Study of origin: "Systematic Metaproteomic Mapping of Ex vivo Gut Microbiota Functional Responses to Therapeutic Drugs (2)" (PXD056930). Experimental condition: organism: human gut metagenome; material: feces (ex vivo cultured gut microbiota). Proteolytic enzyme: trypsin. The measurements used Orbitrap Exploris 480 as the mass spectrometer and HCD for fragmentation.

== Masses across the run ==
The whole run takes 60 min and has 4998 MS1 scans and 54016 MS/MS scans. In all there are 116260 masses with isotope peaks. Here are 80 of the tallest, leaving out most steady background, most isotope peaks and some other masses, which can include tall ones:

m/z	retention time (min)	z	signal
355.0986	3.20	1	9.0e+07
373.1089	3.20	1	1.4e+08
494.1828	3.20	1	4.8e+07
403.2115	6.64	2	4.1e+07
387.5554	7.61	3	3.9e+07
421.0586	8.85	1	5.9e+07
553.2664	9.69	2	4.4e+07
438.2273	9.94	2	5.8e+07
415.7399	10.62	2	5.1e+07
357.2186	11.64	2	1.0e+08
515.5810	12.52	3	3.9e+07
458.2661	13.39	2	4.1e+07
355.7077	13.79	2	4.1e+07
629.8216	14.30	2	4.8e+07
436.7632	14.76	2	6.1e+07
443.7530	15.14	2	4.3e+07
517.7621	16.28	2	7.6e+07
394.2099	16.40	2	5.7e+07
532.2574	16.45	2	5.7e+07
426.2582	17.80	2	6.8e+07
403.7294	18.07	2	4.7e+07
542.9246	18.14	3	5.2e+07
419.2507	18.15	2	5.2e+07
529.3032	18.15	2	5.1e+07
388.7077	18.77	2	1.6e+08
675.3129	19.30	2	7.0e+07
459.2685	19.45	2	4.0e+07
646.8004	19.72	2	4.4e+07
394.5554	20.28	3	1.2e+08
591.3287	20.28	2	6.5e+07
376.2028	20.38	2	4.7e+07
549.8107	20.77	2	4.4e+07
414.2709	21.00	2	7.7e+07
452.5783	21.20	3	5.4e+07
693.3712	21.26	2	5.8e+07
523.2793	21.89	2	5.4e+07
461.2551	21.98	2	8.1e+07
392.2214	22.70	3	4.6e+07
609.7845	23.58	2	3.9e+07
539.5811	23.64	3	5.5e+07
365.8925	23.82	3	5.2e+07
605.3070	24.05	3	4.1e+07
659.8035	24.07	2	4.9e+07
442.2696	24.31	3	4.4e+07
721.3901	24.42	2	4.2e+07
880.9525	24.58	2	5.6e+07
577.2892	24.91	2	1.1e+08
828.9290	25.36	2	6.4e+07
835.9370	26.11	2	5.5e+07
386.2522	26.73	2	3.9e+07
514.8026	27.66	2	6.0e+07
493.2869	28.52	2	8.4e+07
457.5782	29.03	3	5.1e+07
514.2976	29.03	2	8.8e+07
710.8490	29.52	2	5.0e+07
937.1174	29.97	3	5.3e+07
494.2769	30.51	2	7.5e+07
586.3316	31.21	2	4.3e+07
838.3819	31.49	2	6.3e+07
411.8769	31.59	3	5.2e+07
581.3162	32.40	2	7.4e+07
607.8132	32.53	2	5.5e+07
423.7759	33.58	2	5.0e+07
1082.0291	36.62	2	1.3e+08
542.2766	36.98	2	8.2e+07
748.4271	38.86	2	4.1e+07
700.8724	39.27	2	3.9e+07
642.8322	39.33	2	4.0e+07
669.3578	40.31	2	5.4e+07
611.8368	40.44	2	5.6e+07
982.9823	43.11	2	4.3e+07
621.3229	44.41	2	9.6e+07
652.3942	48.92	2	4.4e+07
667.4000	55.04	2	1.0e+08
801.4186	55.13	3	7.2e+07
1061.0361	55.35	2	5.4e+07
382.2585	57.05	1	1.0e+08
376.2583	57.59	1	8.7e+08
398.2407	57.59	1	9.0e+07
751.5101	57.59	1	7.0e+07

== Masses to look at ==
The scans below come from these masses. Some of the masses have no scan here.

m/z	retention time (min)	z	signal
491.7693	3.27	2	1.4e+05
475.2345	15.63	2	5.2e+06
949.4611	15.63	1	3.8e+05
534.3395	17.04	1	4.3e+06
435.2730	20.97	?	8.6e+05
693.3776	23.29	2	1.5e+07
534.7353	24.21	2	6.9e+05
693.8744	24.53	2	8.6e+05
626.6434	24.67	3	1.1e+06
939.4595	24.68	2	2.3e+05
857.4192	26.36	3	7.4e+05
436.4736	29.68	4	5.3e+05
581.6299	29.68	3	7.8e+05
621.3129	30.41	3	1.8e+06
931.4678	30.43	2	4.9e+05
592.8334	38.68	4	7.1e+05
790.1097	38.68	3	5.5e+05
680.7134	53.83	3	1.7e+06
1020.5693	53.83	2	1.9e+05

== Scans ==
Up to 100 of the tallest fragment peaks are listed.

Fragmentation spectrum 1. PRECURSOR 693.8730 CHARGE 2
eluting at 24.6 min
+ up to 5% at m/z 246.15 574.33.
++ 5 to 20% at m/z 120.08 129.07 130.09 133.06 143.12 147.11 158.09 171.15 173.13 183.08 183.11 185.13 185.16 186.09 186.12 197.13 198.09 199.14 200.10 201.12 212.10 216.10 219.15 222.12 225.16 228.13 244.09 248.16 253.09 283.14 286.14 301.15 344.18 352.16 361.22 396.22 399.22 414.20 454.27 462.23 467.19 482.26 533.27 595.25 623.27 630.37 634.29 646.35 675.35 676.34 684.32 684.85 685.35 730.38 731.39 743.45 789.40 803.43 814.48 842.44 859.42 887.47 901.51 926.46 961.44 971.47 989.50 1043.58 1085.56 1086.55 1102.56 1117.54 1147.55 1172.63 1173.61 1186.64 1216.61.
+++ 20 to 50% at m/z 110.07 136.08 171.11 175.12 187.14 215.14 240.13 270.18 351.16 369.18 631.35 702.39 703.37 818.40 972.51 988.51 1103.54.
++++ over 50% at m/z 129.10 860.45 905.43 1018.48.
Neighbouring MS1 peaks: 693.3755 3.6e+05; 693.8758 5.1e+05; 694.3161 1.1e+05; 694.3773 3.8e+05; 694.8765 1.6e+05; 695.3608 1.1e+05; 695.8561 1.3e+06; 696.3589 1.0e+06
Leading candidate: LGLN[Deamidated]QGTAGNVSVR
Conf.: secure
Peak annotations:
mz,ion
143.12,a2
158.09,y1-NH3
171.11,b2
175.12,y1
283.14,NVS-H2O internal
286.14,GLN[Deamidated] internal
301.15,NVS internal
361.22,y3
399.22,b4
414.20,GLN[Deamidated]Q internal
574.33,y5
631.35,y6
685.35,b7
702.39,y7
803.43,y8
842.44,y9-H2O
860.45,y9
971.47,y10-NH3
988.51,y10
1103.54,y11
1216.61,y12

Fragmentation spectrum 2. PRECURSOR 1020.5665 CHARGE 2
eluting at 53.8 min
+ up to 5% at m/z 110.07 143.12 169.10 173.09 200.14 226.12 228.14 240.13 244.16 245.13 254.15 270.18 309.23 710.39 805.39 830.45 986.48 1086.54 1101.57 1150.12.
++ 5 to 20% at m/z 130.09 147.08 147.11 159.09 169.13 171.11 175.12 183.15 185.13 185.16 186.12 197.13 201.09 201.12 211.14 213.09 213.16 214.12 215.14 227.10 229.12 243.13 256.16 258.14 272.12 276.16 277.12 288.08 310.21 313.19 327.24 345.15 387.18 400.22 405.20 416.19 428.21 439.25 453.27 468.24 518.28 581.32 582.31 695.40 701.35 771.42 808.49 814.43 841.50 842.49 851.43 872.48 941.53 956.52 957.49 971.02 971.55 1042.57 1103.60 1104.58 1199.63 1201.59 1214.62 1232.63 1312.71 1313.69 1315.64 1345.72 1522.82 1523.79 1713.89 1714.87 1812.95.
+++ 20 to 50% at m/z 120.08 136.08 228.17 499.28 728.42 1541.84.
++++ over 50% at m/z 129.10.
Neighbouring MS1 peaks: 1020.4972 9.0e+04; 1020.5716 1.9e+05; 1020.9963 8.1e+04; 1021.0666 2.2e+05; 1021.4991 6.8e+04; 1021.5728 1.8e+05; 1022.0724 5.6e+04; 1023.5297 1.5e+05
Leading candidate: VKVGDPVIEFDLPLLEEK
Conf.: secure
Peak annotations:
mz,ion
120.08,immonium F
129.10,y1-H2O
130.09,y1-NH3
147.11,y1
169.13,PV-CO internal
185.16,VI-CO internal
197.13,PV internal
201.12,DL-CO internal
211.14,b2-NH3
213.09,DP internal
213.16,VI internal
215.14,IE-CO internal
228.17,b2
229.12,DL internal
243.13,IE internal
258.14,y2-H2O
272.12,VGD internal
276.16,y2
277.12,EF internal
309.23,b3-H2O
310.21,b3-NH3
327.24,b3
387.18,y3-H2O
400.22,KVGD internal
405.20,y3
439.25,PVIE internal
453.27,PLLE internal
499.28,b5
518.28,y4
582.31,PLLEE internal
695.40,b7
701.35,PVIEFD internal
710.39,y6-H2O
728.42,y6
771.42,y13²⁺
808.49,b8
841.50,y7
956.52,y8
971.02,y17²⁺
1103.60,y9
1199.63,b11
1214.62,y10-H2O
1232.63,y10
1312.71,b12
1345.72,y11
1522.82,b14
1541.84,y13
1713.89,y15
1812.95,y16

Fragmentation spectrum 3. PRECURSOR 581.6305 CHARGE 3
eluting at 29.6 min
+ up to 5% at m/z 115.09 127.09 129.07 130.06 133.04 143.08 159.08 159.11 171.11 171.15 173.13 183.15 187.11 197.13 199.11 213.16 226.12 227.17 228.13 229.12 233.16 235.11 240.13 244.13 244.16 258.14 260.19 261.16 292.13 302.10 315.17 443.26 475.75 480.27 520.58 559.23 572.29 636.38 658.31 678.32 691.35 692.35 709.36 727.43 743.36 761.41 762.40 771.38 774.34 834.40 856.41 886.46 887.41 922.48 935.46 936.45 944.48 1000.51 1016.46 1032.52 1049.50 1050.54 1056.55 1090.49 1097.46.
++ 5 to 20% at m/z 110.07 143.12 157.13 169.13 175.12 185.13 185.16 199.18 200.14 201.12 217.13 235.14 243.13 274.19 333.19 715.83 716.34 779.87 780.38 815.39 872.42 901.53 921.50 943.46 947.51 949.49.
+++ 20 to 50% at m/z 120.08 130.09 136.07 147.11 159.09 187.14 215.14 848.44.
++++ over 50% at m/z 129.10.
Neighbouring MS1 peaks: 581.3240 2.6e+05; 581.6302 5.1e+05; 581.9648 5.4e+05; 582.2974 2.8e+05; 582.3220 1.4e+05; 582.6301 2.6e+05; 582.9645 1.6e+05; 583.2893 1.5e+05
Leading candidate: LAKDDAEKYQTFWK
Conf.: secure
Peak annotations:
mz,ion
120.08,immonium F
129.10,y1-H2O
130.09,y1-NH3
136.07,immonium Y
147.11,y1
157.13,a2
159.09,immonium W
185.13,b2
302.10,DDA internal
315.17,AKD internal
333.19,y2
658.31,y10²⁺
691.35,y5-H2O
709.36,y5
715.83,y11²⁺
743.36,b7
779.87,y12²⁺
815.39,y13²⁺
872.42,y6

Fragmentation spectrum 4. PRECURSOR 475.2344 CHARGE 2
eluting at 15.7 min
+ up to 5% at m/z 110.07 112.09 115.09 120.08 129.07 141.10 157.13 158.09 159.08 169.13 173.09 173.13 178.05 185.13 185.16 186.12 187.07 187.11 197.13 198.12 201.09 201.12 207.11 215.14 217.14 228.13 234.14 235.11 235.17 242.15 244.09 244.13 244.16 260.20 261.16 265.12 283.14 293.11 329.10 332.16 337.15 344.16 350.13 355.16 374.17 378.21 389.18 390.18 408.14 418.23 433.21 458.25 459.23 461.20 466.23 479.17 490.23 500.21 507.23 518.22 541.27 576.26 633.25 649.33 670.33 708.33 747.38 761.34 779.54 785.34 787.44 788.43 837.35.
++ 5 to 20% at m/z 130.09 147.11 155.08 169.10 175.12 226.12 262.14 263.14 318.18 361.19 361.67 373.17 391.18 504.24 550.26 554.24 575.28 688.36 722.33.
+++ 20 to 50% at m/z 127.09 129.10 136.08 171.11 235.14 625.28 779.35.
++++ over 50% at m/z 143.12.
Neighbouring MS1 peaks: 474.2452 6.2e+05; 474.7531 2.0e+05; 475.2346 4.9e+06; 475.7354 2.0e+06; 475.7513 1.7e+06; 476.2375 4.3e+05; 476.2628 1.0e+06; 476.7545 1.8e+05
Leading candidate: GIGPAYEDK
Conf.: secure
Peak annotations:
mz,ion
127.09,GP-CO internal
129.10,y1-H2O
130.09,y1-NH3
136.08,immonium Y
141.10,PA-CO internal
143.12,a2
147.11,y1
155.08,GP internal
169.10,PA internal
171.11,b2
207.11,AY-CO internal
226.12,GPA internal
228.13,b3
235.11,AY internal
244.13,y2-H2O
262.14,y2
265.12,YE-CO internal
293.11,YE internal
332.16,PAY internal
361.67,y6²⁺
373.17,y3-H2O
378.21,b5-H2O
389.18,GPAY internal
390.18,y7²⁺
391.18,y3
408.14,YED internal
461.20,PAYE internal
466.23,precursor-H2O²⁺
541.27,b6-H2O
554.24,y4
625.28,y5
722.33,y6
761.34,y7-H2O
779.35,y7
785.34,b8-H2O
Another precursor seems to contribute: YVLAGEGNK/2 at m/z 475.75, with y2 261.16, b2 263.14, y3 318.18, y5 504.24, y6 575.28, y7 688.36

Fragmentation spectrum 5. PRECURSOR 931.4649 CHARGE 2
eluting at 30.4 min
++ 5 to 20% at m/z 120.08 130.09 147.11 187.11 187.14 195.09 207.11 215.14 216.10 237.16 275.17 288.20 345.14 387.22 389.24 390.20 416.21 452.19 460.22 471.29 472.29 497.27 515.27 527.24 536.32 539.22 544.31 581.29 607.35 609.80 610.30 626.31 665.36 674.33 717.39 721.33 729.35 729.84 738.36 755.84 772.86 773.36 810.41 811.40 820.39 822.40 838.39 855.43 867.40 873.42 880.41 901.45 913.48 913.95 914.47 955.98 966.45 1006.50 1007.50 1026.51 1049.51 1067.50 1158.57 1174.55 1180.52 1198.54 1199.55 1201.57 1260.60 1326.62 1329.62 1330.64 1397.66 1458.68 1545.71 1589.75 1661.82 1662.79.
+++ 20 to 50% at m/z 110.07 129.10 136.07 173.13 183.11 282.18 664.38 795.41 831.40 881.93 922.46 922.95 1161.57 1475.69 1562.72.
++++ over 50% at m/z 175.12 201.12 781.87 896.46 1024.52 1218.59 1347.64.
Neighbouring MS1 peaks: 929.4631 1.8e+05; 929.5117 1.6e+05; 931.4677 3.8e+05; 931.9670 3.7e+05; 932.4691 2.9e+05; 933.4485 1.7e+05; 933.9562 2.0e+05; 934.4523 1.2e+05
Leading candidate: VTVSQEGHQTMGAFTIR
Conf.: secure
Peak annotations:
mz,ion
110.07,immonium H
120.08,immonium F
173.13,a2
175.12,y1
183.11,b2-H2O
187.11,VS internal
187.14,TI-CO internal
195.09,GH internal
201.12,b2
215.14,TI internal
216.10,SQ internal
282.18,b3-H2O
288.20,y2
345.14,SQE internal
387.22,b4
389.24,y3
416.21,TVSQ internal
452.19,QEGH internal
497.27,b5-H2O
515.27,b5
536.32,y4
581.29,y10²⁺
607.35,y5
609.80,y11²⁺
610.30,y11²⁺ isotope
626.31,b6-H2O
664.38,y6
674.33,y12²⁺
729.35,y13-H2O²⁺
729.84,y13-NH3²⁺
738.36,y13²⁺
772.86,y14-H2O²⁺
773.36,y14-NH3²⁺
781.87,y14²⁺
795.41,y7
810.41,a8
820.39,b8-H2O
822.40,y15-H2O²⁺
831.40,y15²⁺
838.39,b8
873.42,y16-NH3²⁺
881.93,y16²⁺
896.46,y8
922.46,precursor-H2O²⁺
922.95,precursor-NH3²⁺
966.45,b9
1006.50,y9-H2O
1007.50,y9-NH3
1024.52,y9
1049.51,b10-H2O
1067.50,b10
1161.57,y10
1180.52,b11-H2O
1198.54,b11
1199.55,b11 isotope
1201.57,y11-NH3
1218.59,y11
1329.62,y12-H2O
1347.64,y12
1458.68,y13-NH3
1475.69,y13
1545.71,y14-NH3
1562.72,y14
1661.82,y15

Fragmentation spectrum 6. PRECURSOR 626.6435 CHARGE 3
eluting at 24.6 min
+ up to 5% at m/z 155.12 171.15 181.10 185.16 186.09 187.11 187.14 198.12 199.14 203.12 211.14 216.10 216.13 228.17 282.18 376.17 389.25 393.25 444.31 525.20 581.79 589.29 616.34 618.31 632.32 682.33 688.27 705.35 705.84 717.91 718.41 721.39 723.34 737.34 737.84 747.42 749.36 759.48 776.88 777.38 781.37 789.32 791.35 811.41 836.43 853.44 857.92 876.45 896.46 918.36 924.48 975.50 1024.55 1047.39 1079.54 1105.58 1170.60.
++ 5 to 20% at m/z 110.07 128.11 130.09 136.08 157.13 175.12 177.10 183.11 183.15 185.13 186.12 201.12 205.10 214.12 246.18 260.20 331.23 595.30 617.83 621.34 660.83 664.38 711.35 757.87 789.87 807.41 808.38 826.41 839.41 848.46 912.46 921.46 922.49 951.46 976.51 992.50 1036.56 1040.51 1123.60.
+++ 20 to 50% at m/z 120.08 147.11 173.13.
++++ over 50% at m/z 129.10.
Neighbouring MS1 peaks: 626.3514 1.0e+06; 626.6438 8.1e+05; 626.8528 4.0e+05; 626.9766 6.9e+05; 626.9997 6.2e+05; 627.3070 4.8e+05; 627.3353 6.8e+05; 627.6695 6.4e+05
Compared with scan 5, the neutral mass is about 15.99 Da heavier. The peaks in common include that scan's b2, y1, y3 and y6. Shifted by that mass, divided by the ion's charge: scan 5's y7 to 811.41, y8 to 912.46, y9 to 1040.51, y10²⁺ to 589.29, y12²⁺ to 682.33.
Leading candidate: VTVSQEGHQTM[Oxidation]GAFTIR
Conf.: secure
Peak annotations:
mz,ion
110.07,immonium H
120.08,immonium F
173.13,a2
175.12,y1
183.11,b2-H2O
186.12,y3-H2O²⁺
201.12,b2
282.18,b3-H2O
389.25,y3
589.29,y10²⁺
664.38,y6
682.33,y12²⁺
737.34,y13-H2O²⁺
737.84,y13-NH3²⁺
747.42,y7-CH4SO
757.87,y14-CH4SO²⁺
789.87,y14²⁺
807.41,y15-CH4SO²⁺
811.41,y7
839.41,y15²⁺
848.46,y8-CH4SO
912.46,y8
976.51,y9-CH4SO
1040.51,y9
1170.60,y11-CH4SO

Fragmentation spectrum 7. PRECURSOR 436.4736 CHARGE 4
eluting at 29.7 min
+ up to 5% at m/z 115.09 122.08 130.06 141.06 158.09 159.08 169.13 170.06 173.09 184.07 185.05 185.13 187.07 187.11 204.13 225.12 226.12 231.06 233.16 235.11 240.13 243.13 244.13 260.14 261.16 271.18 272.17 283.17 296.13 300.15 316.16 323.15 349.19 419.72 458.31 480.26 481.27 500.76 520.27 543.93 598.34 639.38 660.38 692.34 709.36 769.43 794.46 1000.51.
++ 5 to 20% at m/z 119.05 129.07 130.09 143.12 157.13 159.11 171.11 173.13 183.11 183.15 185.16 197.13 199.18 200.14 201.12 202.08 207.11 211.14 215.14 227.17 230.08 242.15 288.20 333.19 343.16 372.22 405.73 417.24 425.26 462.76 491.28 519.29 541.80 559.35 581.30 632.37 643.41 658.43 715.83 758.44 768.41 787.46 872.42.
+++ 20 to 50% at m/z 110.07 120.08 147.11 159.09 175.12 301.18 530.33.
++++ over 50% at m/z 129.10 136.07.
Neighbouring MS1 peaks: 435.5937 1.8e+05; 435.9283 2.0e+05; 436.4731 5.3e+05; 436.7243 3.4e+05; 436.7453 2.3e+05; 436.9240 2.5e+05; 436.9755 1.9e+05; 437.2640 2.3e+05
Same neutral mass as scan 3, in a different charge state and at about the same time. Recurring here: scan 3's b2, y1, y2, y5, y6 and y11²⁺.
Leading candidate: LAKDDAEKYQTFWK
Conf.: secure
Peak annotations:
mz,ion
120.08,immonium F
129.10,y1-H2O
130.09,y1-NH3
136.07,immonium Y
147.11,y1
157.13,a2
159.09,immonium W
185.13,b2
316.16,y2-NH3
333.19,y2
480.26,y3
500.76,y7²⁺
543.93,y13³⁺
581.30,y4
692.34,y5-NH3
709.36,y5
715.83,y11²⁺
872.42,y6
1000.51,y7

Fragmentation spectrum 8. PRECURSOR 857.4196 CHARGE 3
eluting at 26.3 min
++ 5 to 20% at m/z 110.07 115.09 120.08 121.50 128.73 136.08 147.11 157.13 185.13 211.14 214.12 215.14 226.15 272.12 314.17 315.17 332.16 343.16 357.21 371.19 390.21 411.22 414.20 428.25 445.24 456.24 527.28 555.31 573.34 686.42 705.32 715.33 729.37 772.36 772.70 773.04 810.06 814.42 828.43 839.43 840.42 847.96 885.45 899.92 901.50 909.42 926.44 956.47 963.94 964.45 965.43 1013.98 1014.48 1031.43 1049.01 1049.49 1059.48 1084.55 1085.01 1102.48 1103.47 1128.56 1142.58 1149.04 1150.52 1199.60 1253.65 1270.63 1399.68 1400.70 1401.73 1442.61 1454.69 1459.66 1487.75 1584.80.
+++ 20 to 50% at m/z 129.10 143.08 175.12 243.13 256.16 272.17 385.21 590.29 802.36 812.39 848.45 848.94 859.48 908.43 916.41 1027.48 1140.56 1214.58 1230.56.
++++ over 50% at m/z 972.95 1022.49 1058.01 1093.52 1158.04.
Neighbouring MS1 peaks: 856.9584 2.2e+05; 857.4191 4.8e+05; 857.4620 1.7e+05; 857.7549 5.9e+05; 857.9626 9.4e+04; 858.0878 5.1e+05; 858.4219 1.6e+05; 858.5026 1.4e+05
Leading candidate: AAIEAAVETVRGGDKADNPDAESQR
Conf.: secure
Peak annotations:
mz,ion
115.09,a2
143.08,b2
157.13,AI-CO internal
175.12,y1
185.13,AI internal
215.14,IE-CO internal
243.13,IE internal
256.16,b3
272.12,EAA internal
314.17,AIE internal
357.21,a4
371.19,EAAV internal
385.21,b4
390.21,y3
428.25,a5
456.24,b5
527.28,b6
590.29,y5
705.32,y6
772.36,y22³⁺
772.70,y22³⁺ isotope
802.36,y7
810.06,y23³⁺
899.92,y17-NH3²⁺
908.43,y17²⁺
916.41,y8
963.94,y18-H2O²⁺
964.45,y18-NH3²⁺
972.95,y18²⁺
1022.49,y19²⁺
1031.43,y9
1049.49,y20-NH3²⁺
1058.01,y20²⁺
1085.01,y21-NH3²⁺
1093.52,y21²⁺
1149.04,y22-H2O²⁺
1158.04,y22²⁺
1214.58,y23²⁺
1230.56,y11
1442.61,y14-NH3
Another precursor seems to contribute: KPSFLITNPGSNQGPR/2 at m/z 856.96, with b2 226.15, y2 272.17, b5 573.34, b6 686.42, y8 812.39, b8 901.50, y9 926.44, y10 1027.48, y12 1253.65, y14 1487.75, y15 1584.80

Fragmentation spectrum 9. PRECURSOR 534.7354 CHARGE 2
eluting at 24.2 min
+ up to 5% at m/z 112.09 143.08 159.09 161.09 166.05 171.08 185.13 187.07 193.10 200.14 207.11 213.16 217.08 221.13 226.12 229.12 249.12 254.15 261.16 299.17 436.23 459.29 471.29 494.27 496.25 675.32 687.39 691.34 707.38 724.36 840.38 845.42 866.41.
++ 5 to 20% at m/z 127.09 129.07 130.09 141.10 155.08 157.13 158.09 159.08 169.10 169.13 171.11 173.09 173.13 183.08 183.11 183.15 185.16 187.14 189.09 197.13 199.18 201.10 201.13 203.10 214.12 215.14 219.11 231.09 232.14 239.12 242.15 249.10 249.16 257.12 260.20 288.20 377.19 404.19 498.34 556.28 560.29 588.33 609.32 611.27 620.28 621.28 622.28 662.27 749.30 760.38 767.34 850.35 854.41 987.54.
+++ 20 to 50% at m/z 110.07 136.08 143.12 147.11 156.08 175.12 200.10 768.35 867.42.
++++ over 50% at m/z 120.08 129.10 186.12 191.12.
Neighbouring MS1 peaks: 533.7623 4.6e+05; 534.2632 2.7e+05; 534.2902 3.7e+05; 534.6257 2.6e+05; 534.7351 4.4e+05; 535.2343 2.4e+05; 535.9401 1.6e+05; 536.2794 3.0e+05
Leading candidate: AFTSEEFTH
Conf.: favoured
Peak annotations:
mz,ion
110.07,immonium H
120.08,immonium F
156.08,y1
191.12,a2
201.10,b2-H2O
219.11,b2
239.12,y2-H2O
257.12,y2
404.19,y3
662.27,y5
749.30,y6
850.35,y7

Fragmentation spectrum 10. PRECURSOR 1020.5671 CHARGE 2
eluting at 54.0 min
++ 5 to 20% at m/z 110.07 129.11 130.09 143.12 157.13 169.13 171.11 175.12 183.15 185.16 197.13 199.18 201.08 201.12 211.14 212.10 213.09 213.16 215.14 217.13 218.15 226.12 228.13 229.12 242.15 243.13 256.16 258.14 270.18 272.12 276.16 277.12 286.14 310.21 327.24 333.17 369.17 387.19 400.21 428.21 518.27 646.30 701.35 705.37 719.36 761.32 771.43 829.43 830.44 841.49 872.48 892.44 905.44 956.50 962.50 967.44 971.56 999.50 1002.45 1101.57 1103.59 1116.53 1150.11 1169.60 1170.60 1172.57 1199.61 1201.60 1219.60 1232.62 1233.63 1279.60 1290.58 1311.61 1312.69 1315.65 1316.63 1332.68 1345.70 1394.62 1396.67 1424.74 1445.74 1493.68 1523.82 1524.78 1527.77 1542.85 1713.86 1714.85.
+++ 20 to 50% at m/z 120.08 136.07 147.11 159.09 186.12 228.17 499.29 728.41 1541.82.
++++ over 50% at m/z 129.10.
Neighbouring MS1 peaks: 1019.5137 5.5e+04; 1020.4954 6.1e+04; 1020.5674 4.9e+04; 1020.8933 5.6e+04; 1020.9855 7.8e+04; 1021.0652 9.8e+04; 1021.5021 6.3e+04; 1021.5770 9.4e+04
The same precursor as scan 2 and at about the same time. The peaks in common include scan 2's y7, y8, y9, y10, y11, y13, y13²⁺ and y15.
Leading candidate: VKVGDPVIEFDLPLLEEK
Conf.: secure
Peak annotations:
mz,ion
120.08,immonium F
129.10,y1-H2O
130.09,y1-NH3
147.11,y1
211.14,b2-NH3
228.17,b2
258.14,y2-H2O
272.12,VGD internal
276.16,y2
310.21,b3-NH3
327.24,b3
387.19,y3-H2O
400.21,KVGD internal
499.29,b5
518.27,y4
701.35,PVIEFD internal
728.41,y6
771.43,y13²⁺
841.49,y7
956.50,y8
962.50,y17-NH3²⁺
1103.59,y9
1199.61,b11
1232.62,y10
1233.63,y10 isotope
1312.69,b12
1345.70,y11
1523.82,y13-H2O
1524.78,y13-NH3
1541.82,y13
1713.86,y15

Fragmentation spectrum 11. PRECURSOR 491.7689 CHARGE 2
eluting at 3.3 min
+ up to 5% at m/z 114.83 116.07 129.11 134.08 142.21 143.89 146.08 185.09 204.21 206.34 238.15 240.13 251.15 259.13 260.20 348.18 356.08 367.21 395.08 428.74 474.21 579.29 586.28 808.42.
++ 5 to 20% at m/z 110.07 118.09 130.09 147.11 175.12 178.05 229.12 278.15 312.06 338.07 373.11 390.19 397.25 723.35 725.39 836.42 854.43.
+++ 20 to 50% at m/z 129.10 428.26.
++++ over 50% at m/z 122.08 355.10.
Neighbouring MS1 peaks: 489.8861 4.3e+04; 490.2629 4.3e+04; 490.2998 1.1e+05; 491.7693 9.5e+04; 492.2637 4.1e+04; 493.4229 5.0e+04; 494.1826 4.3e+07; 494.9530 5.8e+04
Leading candidate: KEAQEHLK
Conf.: secure
Peak annotations:
mz,ion
110.07,immonium H
129.10,y1-H2O
130.09,y1-NH3
147.11,y1
240.13,b2-H2O
260.20,y2
397.25,y3
586.28,b5
723.35,b6
725.39,y6
836.42,b7
854.43,y7

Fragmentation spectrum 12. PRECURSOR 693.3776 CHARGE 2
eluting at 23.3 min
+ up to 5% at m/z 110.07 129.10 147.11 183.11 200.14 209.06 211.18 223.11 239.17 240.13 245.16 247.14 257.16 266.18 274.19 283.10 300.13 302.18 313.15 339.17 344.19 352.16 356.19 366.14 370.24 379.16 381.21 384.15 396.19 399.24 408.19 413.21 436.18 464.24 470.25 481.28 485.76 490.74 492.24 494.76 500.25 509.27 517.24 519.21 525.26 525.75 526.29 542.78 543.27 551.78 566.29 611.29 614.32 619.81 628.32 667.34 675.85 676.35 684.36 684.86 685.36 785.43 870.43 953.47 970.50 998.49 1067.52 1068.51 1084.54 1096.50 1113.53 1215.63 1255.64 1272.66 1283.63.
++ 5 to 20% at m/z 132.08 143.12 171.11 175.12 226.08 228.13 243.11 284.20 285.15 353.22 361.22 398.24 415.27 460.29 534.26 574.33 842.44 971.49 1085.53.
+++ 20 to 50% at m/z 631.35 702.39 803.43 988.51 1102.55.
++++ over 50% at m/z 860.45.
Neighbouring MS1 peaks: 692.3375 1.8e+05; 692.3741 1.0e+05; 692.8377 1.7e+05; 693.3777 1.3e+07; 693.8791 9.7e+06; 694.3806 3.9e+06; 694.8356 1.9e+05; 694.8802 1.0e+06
Compared with scan 1, this peptide measures about 0.99 Da lighter. Recurring here: that scan's y1, y3, y5, y6, y7, y8, y9 and y10. Moved by the same mass: that scan's b7 to 684.36, y11 to 1102.55, y12 to 1215.63.
Leading candidate: LGLNQGTAGNVSVR
Conf.: secure
Peak annotations:
mz,ion
143.12,a2
171.11,b2
175.12,y1
200.14,LN-CO internal
228.13,LN internal
243.11,NQ internal
257.16,y2-NH3
266.18,b3-H2O
274.19,y2
284.20,b3
285.15,GLN internal
300.13,NQG internal
344.19,y3-NH3
356.19,LNQ internal
361.22,y3
370.24,a4
381.21,b4-NH3
398.24,b4
413.21,GLNQ internal
460.29,y4
485.76,y10-H2O²⁺
494.76,y10²⁺
509.27,b5-NH3
526.29,b5
542.78,y11-H2O²⁺
543.27,y11-NH3²⁺
551.78,y11²⁺
566.29,b6-NH3
574.33,y5
614.32,y6-NH3
628.32,y13-NH3²⁺
631.35,y6
667.34,b7-NH3
684.36,b7
684.86,precursor-NH3²⁺
685.36,y7-NH3
702.39,y7
785.43,y8-H2O
803.43,y8
842.44,y9-H2O
860.45,y9
970.50,y10-H2O
971.49,y10-NH3
988.51,y10
1084.54,y11-H2O
1085.53,y11-NH3
1102.55,y11
1215.63,y12
1255.64,y13-NH3
1272.66,y13

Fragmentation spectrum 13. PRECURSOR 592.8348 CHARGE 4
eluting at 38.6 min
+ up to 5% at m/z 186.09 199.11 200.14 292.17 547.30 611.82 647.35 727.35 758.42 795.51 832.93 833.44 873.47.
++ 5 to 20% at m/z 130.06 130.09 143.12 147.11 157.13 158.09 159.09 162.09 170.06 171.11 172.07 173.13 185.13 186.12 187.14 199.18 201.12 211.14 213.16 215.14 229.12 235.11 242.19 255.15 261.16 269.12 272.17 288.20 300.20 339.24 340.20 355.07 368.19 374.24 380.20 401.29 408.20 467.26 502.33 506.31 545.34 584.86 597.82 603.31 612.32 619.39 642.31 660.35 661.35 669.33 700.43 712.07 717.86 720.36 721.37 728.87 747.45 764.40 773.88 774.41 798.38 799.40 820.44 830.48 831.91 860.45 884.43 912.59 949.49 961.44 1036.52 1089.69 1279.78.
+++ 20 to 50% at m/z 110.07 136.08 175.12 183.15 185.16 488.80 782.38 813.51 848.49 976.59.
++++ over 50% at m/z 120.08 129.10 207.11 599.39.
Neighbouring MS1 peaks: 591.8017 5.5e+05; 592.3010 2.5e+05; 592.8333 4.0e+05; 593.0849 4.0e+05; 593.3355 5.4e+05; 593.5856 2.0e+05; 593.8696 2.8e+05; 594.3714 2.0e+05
Leading candidate: SFGNVHGVYKPGNVVLTPTILR
Conf.: secure
Peak annotations:
mz,ion
110.07,immonium H
120.08,immonium F
136.08,immonium Y
158.09,y1-NH3
175.12,y1
207.11,a2
235.11,b2
269.12,PGN internal
288.20,y2
300.20,y5²⁺
368.19,PGNV internal
401.29,y3
408.20,GNVH internal
467.26,PGNVV internal
502.33,y4
599.39,y5
642.31,b6
700.43,y6
712.07,y20³⁺
720.36,b14-NH3²⁺
728.87,b14²⁺
795.51,y7-H2O
798.38,b8
813.51,y7
912.59,y8
961.44,b9
1279.78,y12

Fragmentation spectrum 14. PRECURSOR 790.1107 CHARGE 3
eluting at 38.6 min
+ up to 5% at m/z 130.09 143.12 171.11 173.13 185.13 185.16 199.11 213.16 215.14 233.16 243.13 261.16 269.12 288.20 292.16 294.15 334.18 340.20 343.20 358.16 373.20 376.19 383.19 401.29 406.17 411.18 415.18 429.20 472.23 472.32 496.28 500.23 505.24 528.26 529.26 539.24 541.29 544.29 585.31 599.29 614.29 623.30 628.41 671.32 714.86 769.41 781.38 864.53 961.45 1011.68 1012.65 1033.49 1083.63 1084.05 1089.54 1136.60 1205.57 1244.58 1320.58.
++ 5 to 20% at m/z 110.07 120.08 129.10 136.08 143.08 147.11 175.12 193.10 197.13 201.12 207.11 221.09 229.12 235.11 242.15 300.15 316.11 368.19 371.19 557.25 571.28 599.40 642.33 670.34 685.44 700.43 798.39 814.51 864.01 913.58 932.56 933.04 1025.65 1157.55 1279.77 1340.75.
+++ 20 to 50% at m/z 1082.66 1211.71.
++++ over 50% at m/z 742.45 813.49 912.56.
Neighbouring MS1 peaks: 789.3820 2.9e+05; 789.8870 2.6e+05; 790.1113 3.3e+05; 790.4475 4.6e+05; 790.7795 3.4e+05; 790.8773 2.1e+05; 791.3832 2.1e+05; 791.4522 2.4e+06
Same neutral mass as scan 13, in a different charge state and at about the same time. Recurring here: scan 13's b8, b9, y1, y2, y3, y5, y6 and y12.
Leading candidate: SFGNVHGVYKPGNVVLTPTILR
Conf.: secure
Peak annotations:
mz,ion
110.07,immonium H
120.08,immonium F
136.08,immonium Y
175.12,y1
207.11,a2
235.11,b2
288.20,y2
401.29,y3
406.17,b4
505.24,b5
599.40,y5
670.34,b13-H2O²⁺
700.43,y6
769.41,b15-H2O²⁺
781.38,b8-NH3
798.39,b8
864.01,y16²⁺
932.56,y17²⁺
961.45,b9
1089.54,b10
1279.77,y12

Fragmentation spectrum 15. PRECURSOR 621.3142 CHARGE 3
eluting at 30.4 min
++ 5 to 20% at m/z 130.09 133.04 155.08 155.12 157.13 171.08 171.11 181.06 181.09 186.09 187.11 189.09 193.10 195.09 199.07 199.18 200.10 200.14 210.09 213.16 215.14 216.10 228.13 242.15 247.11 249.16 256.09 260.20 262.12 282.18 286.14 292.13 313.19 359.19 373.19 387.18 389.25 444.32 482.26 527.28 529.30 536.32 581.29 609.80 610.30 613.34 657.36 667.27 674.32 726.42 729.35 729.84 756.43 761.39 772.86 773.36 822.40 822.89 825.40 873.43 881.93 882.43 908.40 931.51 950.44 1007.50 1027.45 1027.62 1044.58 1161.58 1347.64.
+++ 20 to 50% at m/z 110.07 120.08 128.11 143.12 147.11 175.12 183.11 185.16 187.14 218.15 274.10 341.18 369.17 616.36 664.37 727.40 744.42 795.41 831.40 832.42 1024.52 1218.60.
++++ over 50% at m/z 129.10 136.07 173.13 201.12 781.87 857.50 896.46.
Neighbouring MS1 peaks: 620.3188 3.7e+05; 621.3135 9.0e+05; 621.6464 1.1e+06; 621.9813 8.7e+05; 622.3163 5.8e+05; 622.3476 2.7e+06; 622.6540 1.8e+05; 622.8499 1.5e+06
Same neutral mass as scan 5, in a different charge state and at about the same time. Shared peaks include that scan's y10²⁺, y11, y11²⁺, y12, y12²⁺, y14²⁺, y15²⁺ and y16²⁺.
Leading candidate: VTVSQEGHQTMGAFTIR
Conf.: secure
Peak annotations:
mz,ion
110.07,immonium H
120.08,immonium F
173.13,a2
175.12,y1
183.11,b2-H2O
187.11,VS internal
187.14,TI-CO internal
195.09,GH internal
201.12,b2
215.14,TI internal
216.10,SQ internal
282.18,b3-H2O
389.25,y3
536.32,y4
581.29,y10²⁺
609.80,y11²⁺
664.37,y6
674.32,y12²⁺
729.35,y13-H2O²⁺
729.84,y13-NH3²⁺
772.86,y14-H2O²⁺
773.36,y14-NH3²⁺
781.87,y14²⁺
795.41,y7
822.40,y15-H2O²⁺
822.89,y15-NH3²⁺
831.40,y15²⁺
881.93,y16²⁺
882.43,y16²⁺ isotope
896.46,y8
1007.50,y9-NH3
1024.52,y9
1161.58,y10
1218.60,y11
1347.64,y12

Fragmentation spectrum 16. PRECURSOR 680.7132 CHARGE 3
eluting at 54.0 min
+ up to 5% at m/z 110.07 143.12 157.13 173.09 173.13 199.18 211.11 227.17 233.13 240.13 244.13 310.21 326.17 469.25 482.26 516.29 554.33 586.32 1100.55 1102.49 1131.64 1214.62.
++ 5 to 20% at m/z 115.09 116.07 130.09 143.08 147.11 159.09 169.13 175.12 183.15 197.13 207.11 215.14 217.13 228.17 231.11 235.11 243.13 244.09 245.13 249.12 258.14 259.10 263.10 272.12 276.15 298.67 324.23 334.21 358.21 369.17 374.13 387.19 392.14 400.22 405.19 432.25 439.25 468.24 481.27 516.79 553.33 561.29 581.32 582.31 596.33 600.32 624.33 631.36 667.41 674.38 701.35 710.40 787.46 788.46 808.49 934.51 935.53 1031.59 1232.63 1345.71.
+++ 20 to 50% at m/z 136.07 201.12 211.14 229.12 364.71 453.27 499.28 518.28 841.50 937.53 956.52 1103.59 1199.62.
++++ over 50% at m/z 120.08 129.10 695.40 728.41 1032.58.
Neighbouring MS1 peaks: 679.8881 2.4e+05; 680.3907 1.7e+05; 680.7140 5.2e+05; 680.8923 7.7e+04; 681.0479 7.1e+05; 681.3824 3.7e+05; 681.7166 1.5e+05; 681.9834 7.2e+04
The same neutral mass as scan 2, at another charge and at about the same time. Shared peaks include scan 2's y3, y4, y6, y7, y8, y9, y10 and y11.
Leading candidate: VKVGDPVIEFDLPLLEEK
Conf.: secure
Peak annotations:
mz,ion
120.08,immonium F
129.10,y1-H2O
130.09,y1-NH3
147.11,y1
169.13,PV-CO internal
197.13,PV internal
199.18,LL-CO internal
201.12,DL-CO internal
211.14,b2-NH3
215.14,IE-CO internal
227.17,LL internal
228.17,b2
229.12,DL internal
235.11,FD-CO internal
243.13,IE internal
258.14,y2-H2O
263.10,FD internal
272.12,VGD internal
276.15,y2
298.67,b6²⁺
310.21,b3-NH3
324.23,LPL internal
326.17,DLP internal
364.71,y6²⁺
369.17,VGDP internal
374.13,EFD-H2O internal
387.19,y3-H2O
392.14,EFD internal
400.22,KVGD internal
405.19,y3
439.25,PVIE internal
453.27,PLLE internal
481.27,b5-H2O
482.26,b5-NH3
499.28,b5
518.28,y4
586.32,PVIEF internal
596.33,b6
600.32,b11²⁺
631.36,y5
667.41,a7
695.40,b7
710.40,y6-H2O
728.41,y6
808.49,b8
841.50,y7
937.53,b9
956.52,y8
1103.59,y9
1199.62,b11
1214.62,y10-H2O
1232.63,y10
1345.71,y11

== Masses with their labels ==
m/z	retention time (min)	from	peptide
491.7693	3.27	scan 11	KEAQEHLK
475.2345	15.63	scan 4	GIGPAYEDK
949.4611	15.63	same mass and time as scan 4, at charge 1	GIGPAYEDK
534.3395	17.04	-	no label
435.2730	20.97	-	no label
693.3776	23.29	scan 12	LGLNQGTAGNVSVR
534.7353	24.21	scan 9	AFTSEEFTH (uncertain)
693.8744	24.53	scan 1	LGLN[Deamidated]QGTAGNVSVR
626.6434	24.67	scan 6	VTVSQEGHQTM[Oxidation]GAFTIR
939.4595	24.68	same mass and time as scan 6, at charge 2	VTVSQEGHQTM[Oxidation]GAFTIR
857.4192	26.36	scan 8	AAIEAAVETVRGGDKADNPDAESQR
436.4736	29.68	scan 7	LAKDDAEKYQTFWK
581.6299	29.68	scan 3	LAKDDAEKYQTFWK
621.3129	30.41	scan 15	VTVSQEGHQTMGAFTIR
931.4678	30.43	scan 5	VTVSQEGHQTMGAFTIR
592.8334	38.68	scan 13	SFGNVHGVYKPGNVVLTPTILR
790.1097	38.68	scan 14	SFGNVHGVYKPGNVVLTPTILR
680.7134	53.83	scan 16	VKVGDPVIEFDLPLLEEK
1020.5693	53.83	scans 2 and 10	VKVGDPVIEFDLPLLEEK